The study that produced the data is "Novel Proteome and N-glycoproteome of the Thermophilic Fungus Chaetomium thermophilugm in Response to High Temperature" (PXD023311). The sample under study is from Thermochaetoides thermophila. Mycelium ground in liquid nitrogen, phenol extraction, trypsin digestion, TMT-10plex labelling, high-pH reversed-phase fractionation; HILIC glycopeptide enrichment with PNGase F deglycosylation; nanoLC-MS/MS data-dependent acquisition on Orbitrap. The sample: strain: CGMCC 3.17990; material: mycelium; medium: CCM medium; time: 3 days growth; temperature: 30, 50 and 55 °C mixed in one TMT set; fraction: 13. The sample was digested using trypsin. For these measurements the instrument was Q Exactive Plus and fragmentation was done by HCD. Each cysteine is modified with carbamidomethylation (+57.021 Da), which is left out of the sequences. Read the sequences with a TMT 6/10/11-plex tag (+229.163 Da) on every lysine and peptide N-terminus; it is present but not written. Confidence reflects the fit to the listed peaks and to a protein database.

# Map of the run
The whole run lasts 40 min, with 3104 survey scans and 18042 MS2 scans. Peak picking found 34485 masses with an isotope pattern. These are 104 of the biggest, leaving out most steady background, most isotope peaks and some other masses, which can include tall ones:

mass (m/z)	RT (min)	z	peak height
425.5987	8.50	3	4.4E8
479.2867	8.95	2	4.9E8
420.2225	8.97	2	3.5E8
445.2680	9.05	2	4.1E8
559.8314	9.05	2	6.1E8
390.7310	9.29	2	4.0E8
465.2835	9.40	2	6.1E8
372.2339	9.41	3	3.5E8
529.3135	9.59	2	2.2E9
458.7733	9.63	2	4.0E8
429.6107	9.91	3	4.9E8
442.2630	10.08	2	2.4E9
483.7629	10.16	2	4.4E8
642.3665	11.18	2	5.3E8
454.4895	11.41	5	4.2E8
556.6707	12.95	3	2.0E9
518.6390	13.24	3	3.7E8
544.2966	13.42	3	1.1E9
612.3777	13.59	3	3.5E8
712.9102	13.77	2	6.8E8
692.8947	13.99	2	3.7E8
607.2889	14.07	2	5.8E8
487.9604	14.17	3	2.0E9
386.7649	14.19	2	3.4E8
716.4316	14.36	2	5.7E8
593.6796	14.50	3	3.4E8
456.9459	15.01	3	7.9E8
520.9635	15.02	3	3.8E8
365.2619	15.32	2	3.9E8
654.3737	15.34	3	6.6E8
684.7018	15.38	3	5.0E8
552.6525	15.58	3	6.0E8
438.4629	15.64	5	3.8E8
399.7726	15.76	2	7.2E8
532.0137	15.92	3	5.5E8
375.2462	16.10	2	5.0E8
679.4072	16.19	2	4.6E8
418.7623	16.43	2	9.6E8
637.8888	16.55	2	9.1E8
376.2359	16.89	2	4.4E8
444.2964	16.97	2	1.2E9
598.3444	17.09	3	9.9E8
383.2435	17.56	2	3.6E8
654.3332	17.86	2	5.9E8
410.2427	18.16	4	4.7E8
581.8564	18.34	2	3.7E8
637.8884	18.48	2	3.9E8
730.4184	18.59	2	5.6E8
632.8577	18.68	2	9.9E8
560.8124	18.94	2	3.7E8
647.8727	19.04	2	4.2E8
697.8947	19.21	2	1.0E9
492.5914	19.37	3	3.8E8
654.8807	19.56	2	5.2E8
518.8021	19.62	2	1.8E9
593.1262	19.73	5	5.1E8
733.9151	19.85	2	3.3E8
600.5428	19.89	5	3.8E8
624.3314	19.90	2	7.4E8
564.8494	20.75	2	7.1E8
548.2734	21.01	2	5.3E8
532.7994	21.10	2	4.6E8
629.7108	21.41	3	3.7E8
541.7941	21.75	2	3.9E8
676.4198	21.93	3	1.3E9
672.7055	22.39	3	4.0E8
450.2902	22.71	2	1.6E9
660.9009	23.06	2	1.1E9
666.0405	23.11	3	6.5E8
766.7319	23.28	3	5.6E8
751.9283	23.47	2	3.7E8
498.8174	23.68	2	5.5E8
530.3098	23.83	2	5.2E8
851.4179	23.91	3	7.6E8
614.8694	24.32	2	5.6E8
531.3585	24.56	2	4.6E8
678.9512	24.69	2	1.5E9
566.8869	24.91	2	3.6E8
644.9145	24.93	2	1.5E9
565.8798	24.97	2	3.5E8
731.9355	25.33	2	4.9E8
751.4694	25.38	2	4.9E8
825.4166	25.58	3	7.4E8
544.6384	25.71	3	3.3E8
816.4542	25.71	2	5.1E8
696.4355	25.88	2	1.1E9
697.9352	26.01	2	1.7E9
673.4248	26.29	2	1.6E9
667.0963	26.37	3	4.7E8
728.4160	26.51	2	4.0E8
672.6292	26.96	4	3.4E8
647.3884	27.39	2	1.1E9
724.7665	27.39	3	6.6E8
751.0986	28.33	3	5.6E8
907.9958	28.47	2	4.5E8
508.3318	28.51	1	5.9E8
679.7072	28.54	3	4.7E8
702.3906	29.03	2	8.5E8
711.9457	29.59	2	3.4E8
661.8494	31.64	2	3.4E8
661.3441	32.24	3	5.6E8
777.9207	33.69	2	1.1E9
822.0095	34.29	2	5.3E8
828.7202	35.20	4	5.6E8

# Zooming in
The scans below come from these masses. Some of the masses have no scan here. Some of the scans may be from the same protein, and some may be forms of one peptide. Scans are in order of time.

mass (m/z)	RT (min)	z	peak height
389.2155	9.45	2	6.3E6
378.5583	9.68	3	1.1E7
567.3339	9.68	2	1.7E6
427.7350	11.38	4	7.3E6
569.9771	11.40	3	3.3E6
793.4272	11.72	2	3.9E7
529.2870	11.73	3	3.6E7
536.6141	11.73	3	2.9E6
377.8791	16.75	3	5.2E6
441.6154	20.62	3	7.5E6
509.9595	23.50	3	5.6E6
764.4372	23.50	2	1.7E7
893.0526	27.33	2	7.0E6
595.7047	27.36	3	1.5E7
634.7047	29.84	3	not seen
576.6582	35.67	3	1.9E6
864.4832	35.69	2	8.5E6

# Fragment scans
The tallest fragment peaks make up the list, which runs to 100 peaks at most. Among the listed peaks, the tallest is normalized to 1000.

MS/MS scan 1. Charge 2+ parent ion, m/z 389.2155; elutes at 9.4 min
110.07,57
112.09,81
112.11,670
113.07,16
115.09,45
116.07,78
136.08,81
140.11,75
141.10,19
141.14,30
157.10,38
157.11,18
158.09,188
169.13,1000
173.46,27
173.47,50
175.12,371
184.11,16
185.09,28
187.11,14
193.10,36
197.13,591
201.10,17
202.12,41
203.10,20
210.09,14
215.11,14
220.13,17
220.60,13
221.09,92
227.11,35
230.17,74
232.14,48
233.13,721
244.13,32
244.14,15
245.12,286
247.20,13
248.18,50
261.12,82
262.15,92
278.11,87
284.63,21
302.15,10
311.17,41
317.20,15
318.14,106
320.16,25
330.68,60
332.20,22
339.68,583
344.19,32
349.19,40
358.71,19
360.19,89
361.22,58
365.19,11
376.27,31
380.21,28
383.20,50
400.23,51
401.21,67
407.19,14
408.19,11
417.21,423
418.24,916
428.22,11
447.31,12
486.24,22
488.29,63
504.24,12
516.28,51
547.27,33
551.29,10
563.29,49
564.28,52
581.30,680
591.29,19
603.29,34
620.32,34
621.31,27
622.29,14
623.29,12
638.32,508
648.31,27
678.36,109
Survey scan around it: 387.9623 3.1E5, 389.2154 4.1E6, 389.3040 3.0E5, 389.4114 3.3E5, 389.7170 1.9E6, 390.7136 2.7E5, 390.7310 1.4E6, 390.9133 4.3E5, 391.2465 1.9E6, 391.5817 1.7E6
Peaks accounted for: no ion series assigned
Ranking: none found

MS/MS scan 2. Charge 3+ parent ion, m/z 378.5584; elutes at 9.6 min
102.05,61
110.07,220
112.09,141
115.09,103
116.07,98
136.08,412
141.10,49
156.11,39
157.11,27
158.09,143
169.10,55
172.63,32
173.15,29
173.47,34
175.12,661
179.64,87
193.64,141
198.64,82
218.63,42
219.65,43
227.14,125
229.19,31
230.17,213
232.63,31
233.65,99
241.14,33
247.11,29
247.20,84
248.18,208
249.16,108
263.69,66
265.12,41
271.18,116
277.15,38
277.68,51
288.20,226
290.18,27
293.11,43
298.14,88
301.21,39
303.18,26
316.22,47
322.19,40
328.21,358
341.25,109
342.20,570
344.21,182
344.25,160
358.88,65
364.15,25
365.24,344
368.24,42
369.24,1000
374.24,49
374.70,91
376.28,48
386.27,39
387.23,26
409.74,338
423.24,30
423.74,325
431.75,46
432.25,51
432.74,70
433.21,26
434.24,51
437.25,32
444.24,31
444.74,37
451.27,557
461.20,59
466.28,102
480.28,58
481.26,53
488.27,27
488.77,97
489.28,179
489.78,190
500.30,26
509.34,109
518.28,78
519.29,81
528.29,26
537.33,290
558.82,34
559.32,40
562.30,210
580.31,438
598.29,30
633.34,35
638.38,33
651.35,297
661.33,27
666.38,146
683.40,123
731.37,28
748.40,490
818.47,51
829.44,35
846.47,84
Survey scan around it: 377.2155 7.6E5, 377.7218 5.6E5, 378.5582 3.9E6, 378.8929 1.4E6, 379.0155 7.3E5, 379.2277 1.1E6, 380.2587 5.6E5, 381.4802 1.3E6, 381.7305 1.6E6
Peaks accounted for:
175.12  y1+
342.20  b4++
451.27  y3+
748.40  y6+
580.31  y4+
136.08  immonium Y
423.74  b5++
651.35  y5+
537.33  b3-NH3+
288.20  y2+
230.17  cleaved tag
562.30  y4-H2O+
666.38  b4-NH3+
158.09  y1-NH3+
112.09  immonium R-NH3
193.64  b1++
683.40  b4+
271.18  y2-NH3+
249.16  internal YI-CO
233.65  b2-NH3++
374.70  y6++
298.14  internal PAE
846.47  b5+
102.05  immonium E
461.20  internal PAEY
480.28  b6++
169.10  internal PA
434.24  y3-NH3+
277.68  b3++
818.47  a5+
141.10  internal PA-CO
293.11  internal EY
265.12  internal EY-CO
386.27  b1+
277.15  internal YI
829.44  b5-NH3+
633.34  y5-H2O+
731.37  y6-NH3+
157.11  y1-H2O+
364.15  internal AEY
Ranking: {"RPAEYIR": "firm, 99%"}
Protein: Small ribosomal subunit protein mS41 (CTHT_0061600, G0SFC9, Chaetomium thermophilum)

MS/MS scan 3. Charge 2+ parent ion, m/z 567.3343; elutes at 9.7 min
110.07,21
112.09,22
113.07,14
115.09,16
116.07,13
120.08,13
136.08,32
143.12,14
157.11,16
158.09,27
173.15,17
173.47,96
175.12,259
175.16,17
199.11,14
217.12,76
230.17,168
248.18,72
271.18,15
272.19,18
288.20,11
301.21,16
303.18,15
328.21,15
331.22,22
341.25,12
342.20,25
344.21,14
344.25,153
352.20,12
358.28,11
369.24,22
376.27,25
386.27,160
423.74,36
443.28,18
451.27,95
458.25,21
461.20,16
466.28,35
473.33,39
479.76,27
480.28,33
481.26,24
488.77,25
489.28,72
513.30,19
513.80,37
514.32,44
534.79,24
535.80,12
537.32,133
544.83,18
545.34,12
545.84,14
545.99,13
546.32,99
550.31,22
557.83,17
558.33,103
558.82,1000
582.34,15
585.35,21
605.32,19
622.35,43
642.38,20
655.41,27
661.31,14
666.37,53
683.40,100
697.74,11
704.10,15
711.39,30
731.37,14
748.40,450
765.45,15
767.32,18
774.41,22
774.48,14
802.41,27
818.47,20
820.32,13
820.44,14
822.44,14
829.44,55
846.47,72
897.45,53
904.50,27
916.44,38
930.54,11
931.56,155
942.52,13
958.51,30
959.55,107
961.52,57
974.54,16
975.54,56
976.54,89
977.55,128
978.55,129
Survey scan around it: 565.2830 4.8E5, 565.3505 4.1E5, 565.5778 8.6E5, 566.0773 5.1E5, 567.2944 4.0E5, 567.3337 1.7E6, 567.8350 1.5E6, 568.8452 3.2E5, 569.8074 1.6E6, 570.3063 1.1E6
Peaks accounted for:
558.82  precursor-NH3++
748.40  y6+
175.12  y1+
230.17  cleaved tag
386.27  b1+
931.56  a6+
959.55  b6+
558.33  precursor-H2O++
683.40  b4+
451.27  y3+
846.47  b5+
829.44  b5-NH3+
666.37  b4-NH3+
423.74  b5++
480.28  b6++
136.08  immonium Y
655.41  a4+
158.09  y1-NH3+
342.20  b4++
112.09  immonium R-NH3
818.47  a5+
157.11  y1-H2O+
461.20  internal PAEY
271.18  y2-NH3+
731.37  y6-NH3+
942.52  b6-NH3+
288.20  y2+
358.28  a1+
Ranking: {"RPAEYIR": "tentative, 50%"}
Protein: Small ribosomal subunit protein mS41 (CTHT_0061600, G0SFC9, Chaetomium thermophilum), if the peptide is right

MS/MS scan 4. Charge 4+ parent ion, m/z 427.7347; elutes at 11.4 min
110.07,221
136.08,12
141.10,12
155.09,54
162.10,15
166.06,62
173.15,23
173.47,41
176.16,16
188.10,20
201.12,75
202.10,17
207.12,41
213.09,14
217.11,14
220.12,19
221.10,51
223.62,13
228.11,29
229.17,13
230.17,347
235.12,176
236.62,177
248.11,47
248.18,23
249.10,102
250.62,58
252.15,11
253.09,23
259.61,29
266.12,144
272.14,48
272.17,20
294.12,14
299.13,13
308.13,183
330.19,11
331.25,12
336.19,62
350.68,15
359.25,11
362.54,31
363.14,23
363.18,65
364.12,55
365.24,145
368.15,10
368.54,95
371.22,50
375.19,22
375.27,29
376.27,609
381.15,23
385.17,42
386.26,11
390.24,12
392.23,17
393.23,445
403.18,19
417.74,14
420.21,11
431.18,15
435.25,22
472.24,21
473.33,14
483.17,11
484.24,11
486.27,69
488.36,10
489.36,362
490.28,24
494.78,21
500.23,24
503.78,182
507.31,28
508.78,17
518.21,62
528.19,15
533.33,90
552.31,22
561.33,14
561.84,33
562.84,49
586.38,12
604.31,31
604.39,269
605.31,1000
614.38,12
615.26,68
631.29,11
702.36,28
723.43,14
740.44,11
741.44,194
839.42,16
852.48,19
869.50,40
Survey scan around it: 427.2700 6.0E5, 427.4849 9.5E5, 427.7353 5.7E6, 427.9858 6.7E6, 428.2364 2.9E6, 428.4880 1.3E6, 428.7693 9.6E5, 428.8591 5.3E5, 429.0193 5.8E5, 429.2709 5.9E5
Peaks accounted for:
605.31  b3+
376.27  y1+
393.23  b1+
489.36  y2+
230.17  cleaved tag
604.39  y3+
110.07  immonium H
741.44  y4+
503.78  y6++
235.12  internal PH
365.24  a1+
266.12  internal HQ
368.54  y7+++
615.26  internal PHQHD
363.18  internal PHQ
336.19  y6+++
518.21  internal HQHD
371.22  y4++
207.12  internal PH-CO
869.50  y5+
702.36  b4+
490.28  b2+
500.23  internal PHQH
253.09  internal HD
381.15  internal QHD
552.31  y7++
435.25  y5++
494.78  y6-H2O++
403.18  internal HQH
852.48  y5-NH3+
839.42  b5+
213.09  internal PD
723.43  y4-H2O+
136.08  immonium Y
586.38  y3-H2O+
484.24  b6++
420.21  b5++
359.25  y1-NH3+
Ranking: {"YPDPHQHDLK": "firm, 99%"}
Protein: histidinol-phosphate transaminase (CTHT_0038560, G0S8M0, Chaetomium thermophilum)

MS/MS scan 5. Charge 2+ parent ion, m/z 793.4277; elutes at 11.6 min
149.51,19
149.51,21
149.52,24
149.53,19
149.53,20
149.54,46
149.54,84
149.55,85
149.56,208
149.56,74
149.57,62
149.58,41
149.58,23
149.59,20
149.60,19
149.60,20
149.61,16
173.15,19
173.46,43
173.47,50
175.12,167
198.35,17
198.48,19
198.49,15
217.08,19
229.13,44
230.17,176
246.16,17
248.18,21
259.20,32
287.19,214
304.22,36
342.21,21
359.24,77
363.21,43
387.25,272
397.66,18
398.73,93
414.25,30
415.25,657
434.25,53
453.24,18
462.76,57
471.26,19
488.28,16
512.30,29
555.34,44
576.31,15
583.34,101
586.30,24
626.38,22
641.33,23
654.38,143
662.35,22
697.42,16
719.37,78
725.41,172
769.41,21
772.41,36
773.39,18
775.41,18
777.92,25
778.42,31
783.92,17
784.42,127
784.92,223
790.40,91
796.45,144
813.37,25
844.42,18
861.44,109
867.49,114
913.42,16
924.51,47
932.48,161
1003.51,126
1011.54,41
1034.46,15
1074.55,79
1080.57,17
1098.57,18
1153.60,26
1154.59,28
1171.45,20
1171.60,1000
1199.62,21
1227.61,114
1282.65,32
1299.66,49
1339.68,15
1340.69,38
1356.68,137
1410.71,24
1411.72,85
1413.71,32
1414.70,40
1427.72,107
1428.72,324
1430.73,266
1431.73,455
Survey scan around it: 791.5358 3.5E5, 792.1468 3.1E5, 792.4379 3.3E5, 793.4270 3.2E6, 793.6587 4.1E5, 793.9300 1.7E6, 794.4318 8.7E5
Peaks accounted for:
1171.60  y13+
415.25  b2+
387.25  a2+
784.92  precursor-NH3++
287.19  b1+
230.17  cleaved tag
725.41  b6+
175.12  y1+
932.48  y10+
796.45  b7+
654.38  b5+
784.42  precursor-H2O++
1003.51  y11+
867.49  b8+
1227.61  b12+
861.44  y9+
583.34  b4+
790.40  y8+
1411.72  b14+
1074.55  y12+
719.37  y7+
359.24  y3+
1299.66  y14+
924.51  b9+
555.34  a4+
229.13  y2-NH3+
1011.54  b10+
1340.69  b13+
259.20  a1+
1282.65  y14-NH3+
512.30  b3+
1153.60  y13-H2O+
586.30  y13++
641.33  y14-H2O++
626.38  a5+
662.35  y6+
342.21  y3-NH3+
1199.62  a12+
217.08  internal SE
471.26  y4-NH3+
1098.57  b11+
844.42  y9-NH3+
453.24  internal PAAAAA
1080.57  b11-H2O+
246.16  y2+
697.42  a6+
488.28  y4+
Ranking: {"GQPAAAAAGSSELAR": "firm, 99%"}
Protein: adenine phosphoribosyltransferase (CTHT_0058720, G0SCX6, Chaetomium thermophilum)

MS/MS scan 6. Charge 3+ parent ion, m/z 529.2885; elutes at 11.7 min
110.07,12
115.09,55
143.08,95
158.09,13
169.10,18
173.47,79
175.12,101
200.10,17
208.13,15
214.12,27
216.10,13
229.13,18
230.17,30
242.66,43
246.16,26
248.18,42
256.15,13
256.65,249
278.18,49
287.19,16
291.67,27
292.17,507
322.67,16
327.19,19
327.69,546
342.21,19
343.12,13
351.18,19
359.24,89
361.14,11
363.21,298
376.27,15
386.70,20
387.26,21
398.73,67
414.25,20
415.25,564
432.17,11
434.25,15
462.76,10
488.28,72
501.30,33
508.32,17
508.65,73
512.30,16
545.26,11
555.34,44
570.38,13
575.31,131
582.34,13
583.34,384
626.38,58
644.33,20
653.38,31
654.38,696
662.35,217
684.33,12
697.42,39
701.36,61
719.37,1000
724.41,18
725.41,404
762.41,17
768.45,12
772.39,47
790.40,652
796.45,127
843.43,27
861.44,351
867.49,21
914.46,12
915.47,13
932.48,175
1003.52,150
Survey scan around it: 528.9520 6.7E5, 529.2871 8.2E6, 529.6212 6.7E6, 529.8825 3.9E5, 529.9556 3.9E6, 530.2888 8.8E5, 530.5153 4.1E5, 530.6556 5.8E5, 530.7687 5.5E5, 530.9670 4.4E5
Same neutral mass as scan 5, at another charge and at about the same time. Recurring here: that scan's y3+, y4+, y6+, y7+, y8+, y9+, y10+ and y11+.
Peaks accounted for:
719.37  y7+
654.38  b5+
790.40  y8+
415.25  b2+
725.41  b6+
583.34  b4+
861.44  y9+
662.35  y6+
932.48  y10+
1003.52  y11+
575.31  y5+
796.45  b7+
175.12  y1+
143.08  internal AA
359.24  y3+
488.28  y4+
701.36  y7-H2O+
626.38  a5+
115.09  internal AA-CO
772.39  y8-H2O+
555.34  a4+
697.42  a6+
230.17  cleaved tag
214.12  internal AAA
843.43  y9-H2O+
246.16  y2+
387.26  a2+
867.49  b8+
644.33  y6-H2O+
386.70  y8-H2O++
351.18  y7-H2O++
342.21  y3-NH3+
169.10  internal PA
229.13  y2-NH3+
200.10  internal AAG
287.19  b1+
512.30  b3+
322.67  y6-H2O++
216.10  internal AGS
158.09  y1-NH3+
915.47  y10-H2O+ 13C
768.45  a7+
914.46  y10-H2O+
361.14  internal GSSE
Ranking: {"GQPAAAAAGSSELAR": "firm, 99%"}
Protein: adenine phosphoribosyltransferase (CTHT_0058720, G0SCX6, Chaetomium thermophilum)

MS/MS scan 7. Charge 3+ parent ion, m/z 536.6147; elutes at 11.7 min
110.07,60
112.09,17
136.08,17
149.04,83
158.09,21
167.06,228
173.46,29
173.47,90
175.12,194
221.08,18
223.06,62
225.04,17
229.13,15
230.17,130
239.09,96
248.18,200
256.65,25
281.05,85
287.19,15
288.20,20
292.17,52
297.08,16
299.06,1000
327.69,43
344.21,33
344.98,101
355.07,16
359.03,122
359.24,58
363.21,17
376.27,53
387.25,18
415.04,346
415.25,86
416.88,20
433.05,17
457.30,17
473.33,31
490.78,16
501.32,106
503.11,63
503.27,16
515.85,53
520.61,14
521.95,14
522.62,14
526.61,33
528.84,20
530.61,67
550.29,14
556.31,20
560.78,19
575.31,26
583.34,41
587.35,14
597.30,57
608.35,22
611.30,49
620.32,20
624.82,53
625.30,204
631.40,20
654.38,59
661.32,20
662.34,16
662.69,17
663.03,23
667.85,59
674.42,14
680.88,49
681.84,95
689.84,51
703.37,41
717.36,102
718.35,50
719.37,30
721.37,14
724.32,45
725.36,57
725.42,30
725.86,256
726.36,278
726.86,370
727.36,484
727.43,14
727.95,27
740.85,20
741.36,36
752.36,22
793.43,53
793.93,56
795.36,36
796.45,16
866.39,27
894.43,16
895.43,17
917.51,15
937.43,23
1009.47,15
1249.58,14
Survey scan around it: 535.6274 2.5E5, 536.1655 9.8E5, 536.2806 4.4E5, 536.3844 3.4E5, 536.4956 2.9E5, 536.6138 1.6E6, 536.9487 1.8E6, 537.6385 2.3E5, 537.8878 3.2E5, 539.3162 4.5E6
Peaks accounted for: no ion series assigned
Ranking: none found

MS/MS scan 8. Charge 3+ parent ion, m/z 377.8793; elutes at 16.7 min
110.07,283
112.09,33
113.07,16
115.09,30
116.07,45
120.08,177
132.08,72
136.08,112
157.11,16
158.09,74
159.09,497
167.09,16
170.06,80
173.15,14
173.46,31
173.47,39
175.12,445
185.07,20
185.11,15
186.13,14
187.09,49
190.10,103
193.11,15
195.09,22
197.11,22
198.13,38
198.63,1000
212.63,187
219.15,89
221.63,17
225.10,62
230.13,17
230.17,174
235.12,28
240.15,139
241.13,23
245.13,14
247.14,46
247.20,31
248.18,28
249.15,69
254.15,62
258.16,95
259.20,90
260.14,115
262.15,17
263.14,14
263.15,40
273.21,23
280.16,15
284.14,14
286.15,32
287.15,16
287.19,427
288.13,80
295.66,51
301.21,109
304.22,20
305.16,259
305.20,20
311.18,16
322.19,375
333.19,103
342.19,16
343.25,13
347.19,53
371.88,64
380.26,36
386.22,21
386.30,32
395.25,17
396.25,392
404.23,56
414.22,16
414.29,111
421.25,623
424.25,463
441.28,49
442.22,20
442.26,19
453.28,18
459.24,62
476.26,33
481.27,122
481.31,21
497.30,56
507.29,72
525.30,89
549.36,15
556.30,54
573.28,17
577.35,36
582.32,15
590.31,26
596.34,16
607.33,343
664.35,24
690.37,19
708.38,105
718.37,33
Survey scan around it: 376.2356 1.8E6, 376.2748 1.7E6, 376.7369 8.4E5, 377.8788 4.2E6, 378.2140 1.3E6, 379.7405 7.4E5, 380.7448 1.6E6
Peaks accounted for:
421.25  y3+
159.09  immonium W
424.25  b2+
175.12  y1+
287.19  b1+
396.25  a2+
322.19  y2+
607.33  y4+
110.07  immonium H
305.16  y2-NH3+
212.63  b2++
120.08  immonium F
230.17  cleaved tag
260.14  internal TW-CO
708.38  y5+
258.16  internal WV-CO
259.20  a1+
525.30  b3+
219.15  internal VF-CO
288.13  internal TW
158.09  y1-NH3+
507.29  b3-H2O+
371.88  precursor-H2O+++
254.15  b3-H2O++
404.23  y3-NH3+
497.30  a3+
347.19  b4-H2O++
295.66  y4-NH3++
247.14  internal VF
263.15  b3++
112.09  immonium R-NH3
286.15  internal WV
590.31  y4-NH3+
690.37  y5-H2O+
157.11  y1-H2O+
414.22  y6-H2O++
Ranking: {"GHTWVFR": "firm, 99%"}
Protein: Putative phosphatidylinositol 4,5-bisphosphate protein (CTHT_0048290, G0SAZ0, Chaetomium thermophilum)

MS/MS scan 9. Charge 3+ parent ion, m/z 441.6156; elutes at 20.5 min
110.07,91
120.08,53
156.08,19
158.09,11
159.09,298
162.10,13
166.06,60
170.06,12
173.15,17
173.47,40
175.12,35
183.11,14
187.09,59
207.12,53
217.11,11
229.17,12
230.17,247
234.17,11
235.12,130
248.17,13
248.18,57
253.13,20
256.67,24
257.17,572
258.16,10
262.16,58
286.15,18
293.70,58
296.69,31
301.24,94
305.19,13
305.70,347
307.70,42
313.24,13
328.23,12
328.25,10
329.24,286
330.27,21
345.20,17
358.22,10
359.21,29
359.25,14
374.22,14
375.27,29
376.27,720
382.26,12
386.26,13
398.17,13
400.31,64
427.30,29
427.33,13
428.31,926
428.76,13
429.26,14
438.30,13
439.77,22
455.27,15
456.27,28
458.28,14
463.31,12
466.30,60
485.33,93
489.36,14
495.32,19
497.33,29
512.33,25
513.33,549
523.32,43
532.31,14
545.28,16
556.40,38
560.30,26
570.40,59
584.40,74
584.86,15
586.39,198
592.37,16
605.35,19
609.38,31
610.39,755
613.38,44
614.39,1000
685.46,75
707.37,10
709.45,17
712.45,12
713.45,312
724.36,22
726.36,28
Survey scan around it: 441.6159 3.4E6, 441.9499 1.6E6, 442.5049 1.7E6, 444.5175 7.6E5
Peaks accounted for:
614.39  b3+
428.31  b2+
610.39  y3+
376.27  y1+
257.17  y2++
513.33  y2+
305.70  y3++
713.45  b4+
159.09  immonium W
329.24  b1+
230.17  cleaved tag
586.39  a3+
235.12  internal PH
301.24  a1+
110.07  immonium H
685.46  a4+
400.31  a2+
207.12  internal PH-CO
495.32  y2-H2O+
286.15  internal VW
709.45  y4+
592.37  y3-H2O+
359.25  y1-NH3+
258.16  internal VW-CO
Ranking: {"VVWVPHK": "firm, 99%"}
Protein: Uncharacterized protein (CTHT_0031120, G0S489, Chaetomium thermophilum)

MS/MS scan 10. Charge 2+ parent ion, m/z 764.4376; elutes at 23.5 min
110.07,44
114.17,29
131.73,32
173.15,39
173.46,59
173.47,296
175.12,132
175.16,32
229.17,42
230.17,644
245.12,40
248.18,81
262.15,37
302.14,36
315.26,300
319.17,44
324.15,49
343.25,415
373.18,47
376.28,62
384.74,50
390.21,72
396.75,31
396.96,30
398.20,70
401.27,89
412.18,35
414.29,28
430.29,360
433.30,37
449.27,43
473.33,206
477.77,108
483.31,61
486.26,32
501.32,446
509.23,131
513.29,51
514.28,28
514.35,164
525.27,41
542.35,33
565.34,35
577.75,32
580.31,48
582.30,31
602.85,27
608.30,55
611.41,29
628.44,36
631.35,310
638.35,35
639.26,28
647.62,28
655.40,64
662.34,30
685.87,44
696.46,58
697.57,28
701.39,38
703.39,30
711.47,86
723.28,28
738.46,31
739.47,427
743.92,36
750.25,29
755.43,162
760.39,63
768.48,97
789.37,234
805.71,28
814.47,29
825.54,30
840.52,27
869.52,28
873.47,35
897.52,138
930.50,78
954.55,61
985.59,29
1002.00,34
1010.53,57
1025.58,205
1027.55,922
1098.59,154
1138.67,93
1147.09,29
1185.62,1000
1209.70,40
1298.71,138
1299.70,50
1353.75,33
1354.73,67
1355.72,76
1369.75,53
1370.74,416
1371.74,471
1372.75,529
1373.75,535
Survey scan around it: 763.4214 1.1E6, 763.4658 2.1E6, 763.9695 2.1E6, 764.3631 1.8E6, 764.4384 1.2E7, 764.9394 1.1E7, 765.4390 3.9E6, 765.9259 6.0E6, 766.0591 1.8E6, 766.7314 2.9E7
Peaks accounted for:
1185.62  y13+
1027.55  y11+
230.17  cleaved tag
501.32  b3+
343.25  b1+
430.29  b2+
631.35  y7+
315.26  a1+
473.33  a3+
1025.58  b9+
755.43  precursor-H2O++
1098.59  y12+
897.52  b7+
175.12  y1+
768.48  b6+
1138.67  b10+
930.50  y10+
390.21  y4+
655.40  b5+
760.39  y8+
483.31  b3-H2O+
954.55  b8+
1010.53  y11-NH3+
373.18  y4-NH3+
319.17  y3+
525.27  internal PGLEGA
245.12  y2-NH3+
1209.70  b11+
262.15  y2+
302.14  y3-NH3+
873.47  y9+
1353.75  b13+
486.26  y5-NH3+
869.52  a7+
514.28  y11++
Ranking: {"ISAPGLEGAIAGSR": "firm, 99%"}
Protein: Eukaryotic translation initiation factor 5B (CTHT_0029840, G0S8G9, Chaetomium thermophilum)

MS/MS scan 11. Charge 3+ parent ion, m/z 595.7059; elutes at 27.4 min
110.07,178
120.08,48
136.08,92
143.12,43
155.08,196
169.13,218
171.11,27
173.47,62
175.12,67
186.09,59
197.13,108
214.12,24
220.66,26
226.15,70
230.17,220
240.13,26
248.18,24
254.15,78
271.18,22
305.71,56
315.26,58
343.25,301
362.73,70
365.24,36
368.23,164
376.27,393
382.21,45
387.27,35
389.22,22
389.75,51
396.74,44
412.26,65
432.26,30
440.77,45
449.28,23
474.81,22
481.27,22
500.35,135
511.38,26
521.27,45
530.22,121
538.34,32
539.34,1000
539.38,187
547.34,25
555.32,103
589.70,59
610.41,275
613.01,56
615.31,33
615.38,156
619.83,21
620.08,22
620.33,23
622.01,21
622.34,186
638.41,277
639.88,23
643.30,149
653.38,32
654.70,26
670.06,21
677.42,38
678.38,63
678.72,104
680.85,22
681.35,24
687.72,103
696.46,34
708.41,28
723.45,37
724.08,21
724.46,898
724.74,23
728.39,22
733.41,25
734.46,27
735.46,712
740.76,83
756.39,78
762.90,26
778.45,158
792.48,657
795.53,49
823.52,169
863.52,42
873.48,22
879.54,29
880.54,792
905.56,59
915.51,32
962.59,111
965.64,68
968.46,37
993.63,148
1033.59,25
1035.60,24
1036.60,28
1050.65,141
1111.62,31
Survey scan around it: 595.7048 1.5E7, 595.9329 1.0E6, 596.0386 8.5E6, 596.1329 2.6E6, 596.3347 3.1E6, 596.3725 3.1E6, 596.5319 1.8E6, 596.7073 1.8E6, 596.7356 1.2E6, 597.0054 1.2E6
Peaks accounted for:
539.34  y2+
724.46  b5+
880.54  b7+
735.46  y4+
792.48  y5+
376.27  y1+
343.25  b1+
638.41  y3+
610.41  b4+
230.17  cleaved tag
169.13  internal PV-CO
155.08  internal GP
539.38  b3+
823.52  b6+
368.23  y4++
993.63  b8+
1050.65  b9+
962.59  y7+
197.13  internal PV
136.08  immonium Y
254.15  internal GPV
965.64  a8+
905.56  y6+
186.09  internal AN
589.70  precursor-H2O+++
315.26  a1+
795.53  a6+
382.21  internal PVAN
396.74  y5++
143.12  internal VA-CO
863.52  b7-NH3+
696.46  a5+
171.11  internal VA
511.38  a3+
214.12  internal NV
481.27  internal PVANV
Ranking: {"IPVANVGIGPVYK": "firm, 99%"}
Protein: Eukaryotic translation initiation factor 5B (CTHT_0029840, G0S8G9, Chaetomium thermophilum)

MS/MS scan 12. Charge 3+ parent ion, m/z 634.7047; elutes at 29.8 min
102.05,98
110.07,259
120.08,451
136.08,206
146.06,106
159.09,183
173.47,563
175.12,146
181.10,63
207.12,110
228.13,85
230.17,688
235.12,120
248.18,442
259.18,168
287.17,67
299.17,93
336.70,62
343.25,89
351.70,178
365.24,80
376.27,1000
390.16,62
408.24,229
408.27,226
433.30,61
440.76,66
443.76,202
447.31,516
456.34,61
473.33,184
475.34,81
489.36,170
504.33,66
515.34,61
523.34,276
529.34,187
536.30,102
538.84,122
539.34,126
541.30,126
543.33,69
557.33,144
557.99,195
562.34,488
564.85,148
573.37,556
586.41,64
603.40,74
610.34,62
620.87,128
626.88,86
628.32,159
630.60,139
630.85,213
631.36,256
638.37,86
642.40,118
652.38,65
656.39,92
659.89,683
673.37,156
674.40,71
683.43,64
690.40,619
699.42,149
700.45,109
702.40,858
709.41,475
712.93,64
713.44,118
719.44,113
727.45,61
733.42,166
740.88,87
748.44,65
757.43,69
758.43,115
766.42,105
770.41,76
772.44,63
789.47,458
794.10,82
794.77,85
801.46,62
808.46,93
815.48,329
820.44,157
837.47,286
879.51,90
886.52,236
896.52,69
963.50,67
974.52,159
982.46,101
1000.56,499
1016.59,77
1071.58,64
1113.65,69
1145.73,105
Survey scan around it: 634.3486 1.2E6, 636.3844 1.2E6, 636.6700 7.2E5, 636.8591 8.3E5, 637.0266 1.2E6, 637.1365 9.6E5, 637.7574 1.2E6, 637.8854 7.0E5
Peaks accounted for:
376.27  y1+
702.40  b6+
230.17  cleaved tag
690.40  y4+
447.31  y2+
1000.56  b9+
562.34  y3+
789.47  y5+
815.48  b7+
631.36  b5+
886.52  b8+
673.37  y4-NH3+
299.17  internal IAN
1016.59  y7+
674.40  a6+
1113.65  b10+
772.44  y5-NH3+
336.70  y4-H2O++
Ranking: {"TTAAGAIANIVQDAK": "firm, 99%"}
Protein: Symportin 1 (HT_0033460, G0S5S6, Chaetomium thermophilum)

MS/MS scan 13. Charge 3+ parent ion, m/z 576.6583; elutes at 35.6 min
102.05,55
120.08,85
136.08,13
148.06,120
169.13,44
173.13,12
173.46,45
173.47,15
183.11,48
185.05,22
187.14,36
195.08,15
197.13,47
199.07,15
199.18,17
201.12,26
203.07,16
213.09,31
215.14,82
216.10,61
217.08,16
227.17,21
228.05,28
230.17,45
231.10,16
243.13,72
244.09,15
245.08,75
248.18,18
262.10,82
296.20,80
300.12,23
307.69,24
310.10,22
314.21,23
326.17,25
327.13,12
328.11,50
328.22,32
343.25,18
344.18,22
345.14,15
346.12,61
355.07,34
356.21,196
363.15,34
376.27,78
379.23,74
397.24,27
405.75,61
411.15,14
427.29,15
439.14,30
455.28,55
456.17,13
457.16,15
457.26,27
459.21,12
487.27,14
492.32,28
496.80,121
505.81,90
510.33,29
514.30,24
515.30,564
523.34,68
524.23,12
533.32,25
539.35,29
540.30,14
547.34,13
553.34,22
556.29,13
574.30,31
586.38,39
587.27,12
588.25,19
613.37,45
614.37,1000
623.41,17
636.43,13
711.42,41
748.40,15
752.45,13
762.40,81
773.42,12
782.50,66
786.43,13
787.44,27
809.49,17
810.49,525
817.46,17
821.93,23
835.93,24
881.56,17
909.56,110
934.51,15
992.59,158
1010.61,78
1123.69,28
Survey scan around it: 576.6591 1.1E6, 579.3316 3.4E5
Peaks accounted for:
614.37  b4+
515.30  b3+
810.49  b6+
356.21  internal LLE
992.59  b8-H2O+
148.06  y1+
909.56  b7+
262.10  y2+
215.14  internal TL
296.20  internal VPV
1010.61  b8+
245.08  y2-NH3+
243.13  internal LE
782.50  a6+
216.10  internal TN
346.12  y3-NH3+
102.05  immonium E
183.11  internal VT-H2O
197.13  internal VP
230.17  cleaved tag
169.13  internal VP-CO
711.42  b5+
586.38  a4+
187.14  internal TL-CO
363.15  y3+
328.22  internal TLL
213.09  internal ET-H2O
510.33  internal PVVTL
1123.69  b9+
397.24  internal PVVT
457.26  internal TLLE
201.12  internal VT
326.17  internal LET-H2O
314.21  internal VTL
344.18  internal LET
227.17  internal LL
588.25  y5-NH3+
343.25  b1+
623.41  internal PVVTLL
881.56  a7+
199.18  internal LL-CO
231.10  internal ET
345.14  y3-H2O+
427.29  internal VTLL
244.09  y2-H2O+
587.27  y5-H2O+
173.13  internal VT-CO
Ranking: {"LGDVPVVTLLETNE": "firm, 99%"}
Protein: adenine phosphoribosyltransferase (CTHT_0058720, G0SCX6, Chaetomium thermophilum)

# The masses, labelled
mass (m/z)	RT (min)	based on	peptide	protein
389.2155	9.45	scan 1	no label	-
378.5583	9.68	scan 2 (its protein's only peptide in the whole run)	RPAEYIR	Small ribosomal subunit protein mS41 (G0SFC9) (rests on one peptide)
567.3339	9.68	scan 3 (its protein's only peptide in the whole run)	RPAEYIR (only a guess)	Small ribosomal subunit protein mS41 (G0SFC9), if the peptide is right (rests on one peptide)
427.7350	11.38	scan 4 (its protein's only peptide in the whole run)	YPDPHQHDLK	histidinol-phosphate transaminase (G0S8M0) (rests on one peptide)
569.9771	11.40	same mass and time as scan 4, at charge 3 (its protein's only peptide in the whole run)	YPDPHQHDLK	histidinol-phosphate transaminase (G0S8M0) (rests on one peptide)
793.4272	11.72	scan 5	GQPAAAAAGSSELAR	adenine phosphoribosyltransferase (G0SCX6)
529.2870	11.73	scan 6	GQPAAAAAGSSELAR	adenine phosphoribosyltransferase (G0SCX6)
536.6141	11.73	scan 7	no label	-
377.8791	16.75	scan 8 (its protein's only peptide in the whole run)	GHTWVFR	Putative phosphatidylinositol 4,5-bisphosphate protein (G0SAZ0) (rests on one peptide)
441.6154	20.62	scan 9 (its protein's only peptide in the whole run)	VVWVPHK	Uncharacterized protein (G0S489) (rests on one peptide)
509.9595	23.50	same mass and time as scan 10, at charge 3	ISAPGLEGAIAGSR	CTHT_0029840
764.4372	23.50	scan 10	ISAPGLEGAIAGSR	CTHT_0029840
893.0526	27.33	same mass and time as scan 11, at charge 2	IPVANVGIGPVYK	CTHT_0029840
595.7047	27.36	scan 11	IPVANVGIGPVYK	CTHT_0029840
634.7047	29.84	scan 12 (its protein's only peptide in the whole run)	TTAAGAIANIVQDAK	HT_0033460 (rests on one peptide)
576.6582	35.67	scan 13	LGDVPVVTLLETNE	adenine phosphoribosyltransferase (G0SCX6)
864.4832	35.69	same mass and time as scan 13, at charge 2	LGDVPVVTLLETNE	adenine phosphoribosyltransferase (G0SCX6)

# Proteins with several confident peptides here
- Scans 5, 6 and 13: 2 peptides of adenine phosphoribosyltransferase (CTHT_0058720, G0SCX6, Chaetomium thermophilum). These scans cover residues 36-50 and 216-229 of its 229 residues.
- Scans 10 and 11: 2 peptides of Eukaryotic translation initiation factor 5B (CTHT_0029840, G0S8G9, Chaetomium thermophilum). These scans cover residues 825-838 and 895-907 of its 1116 residues.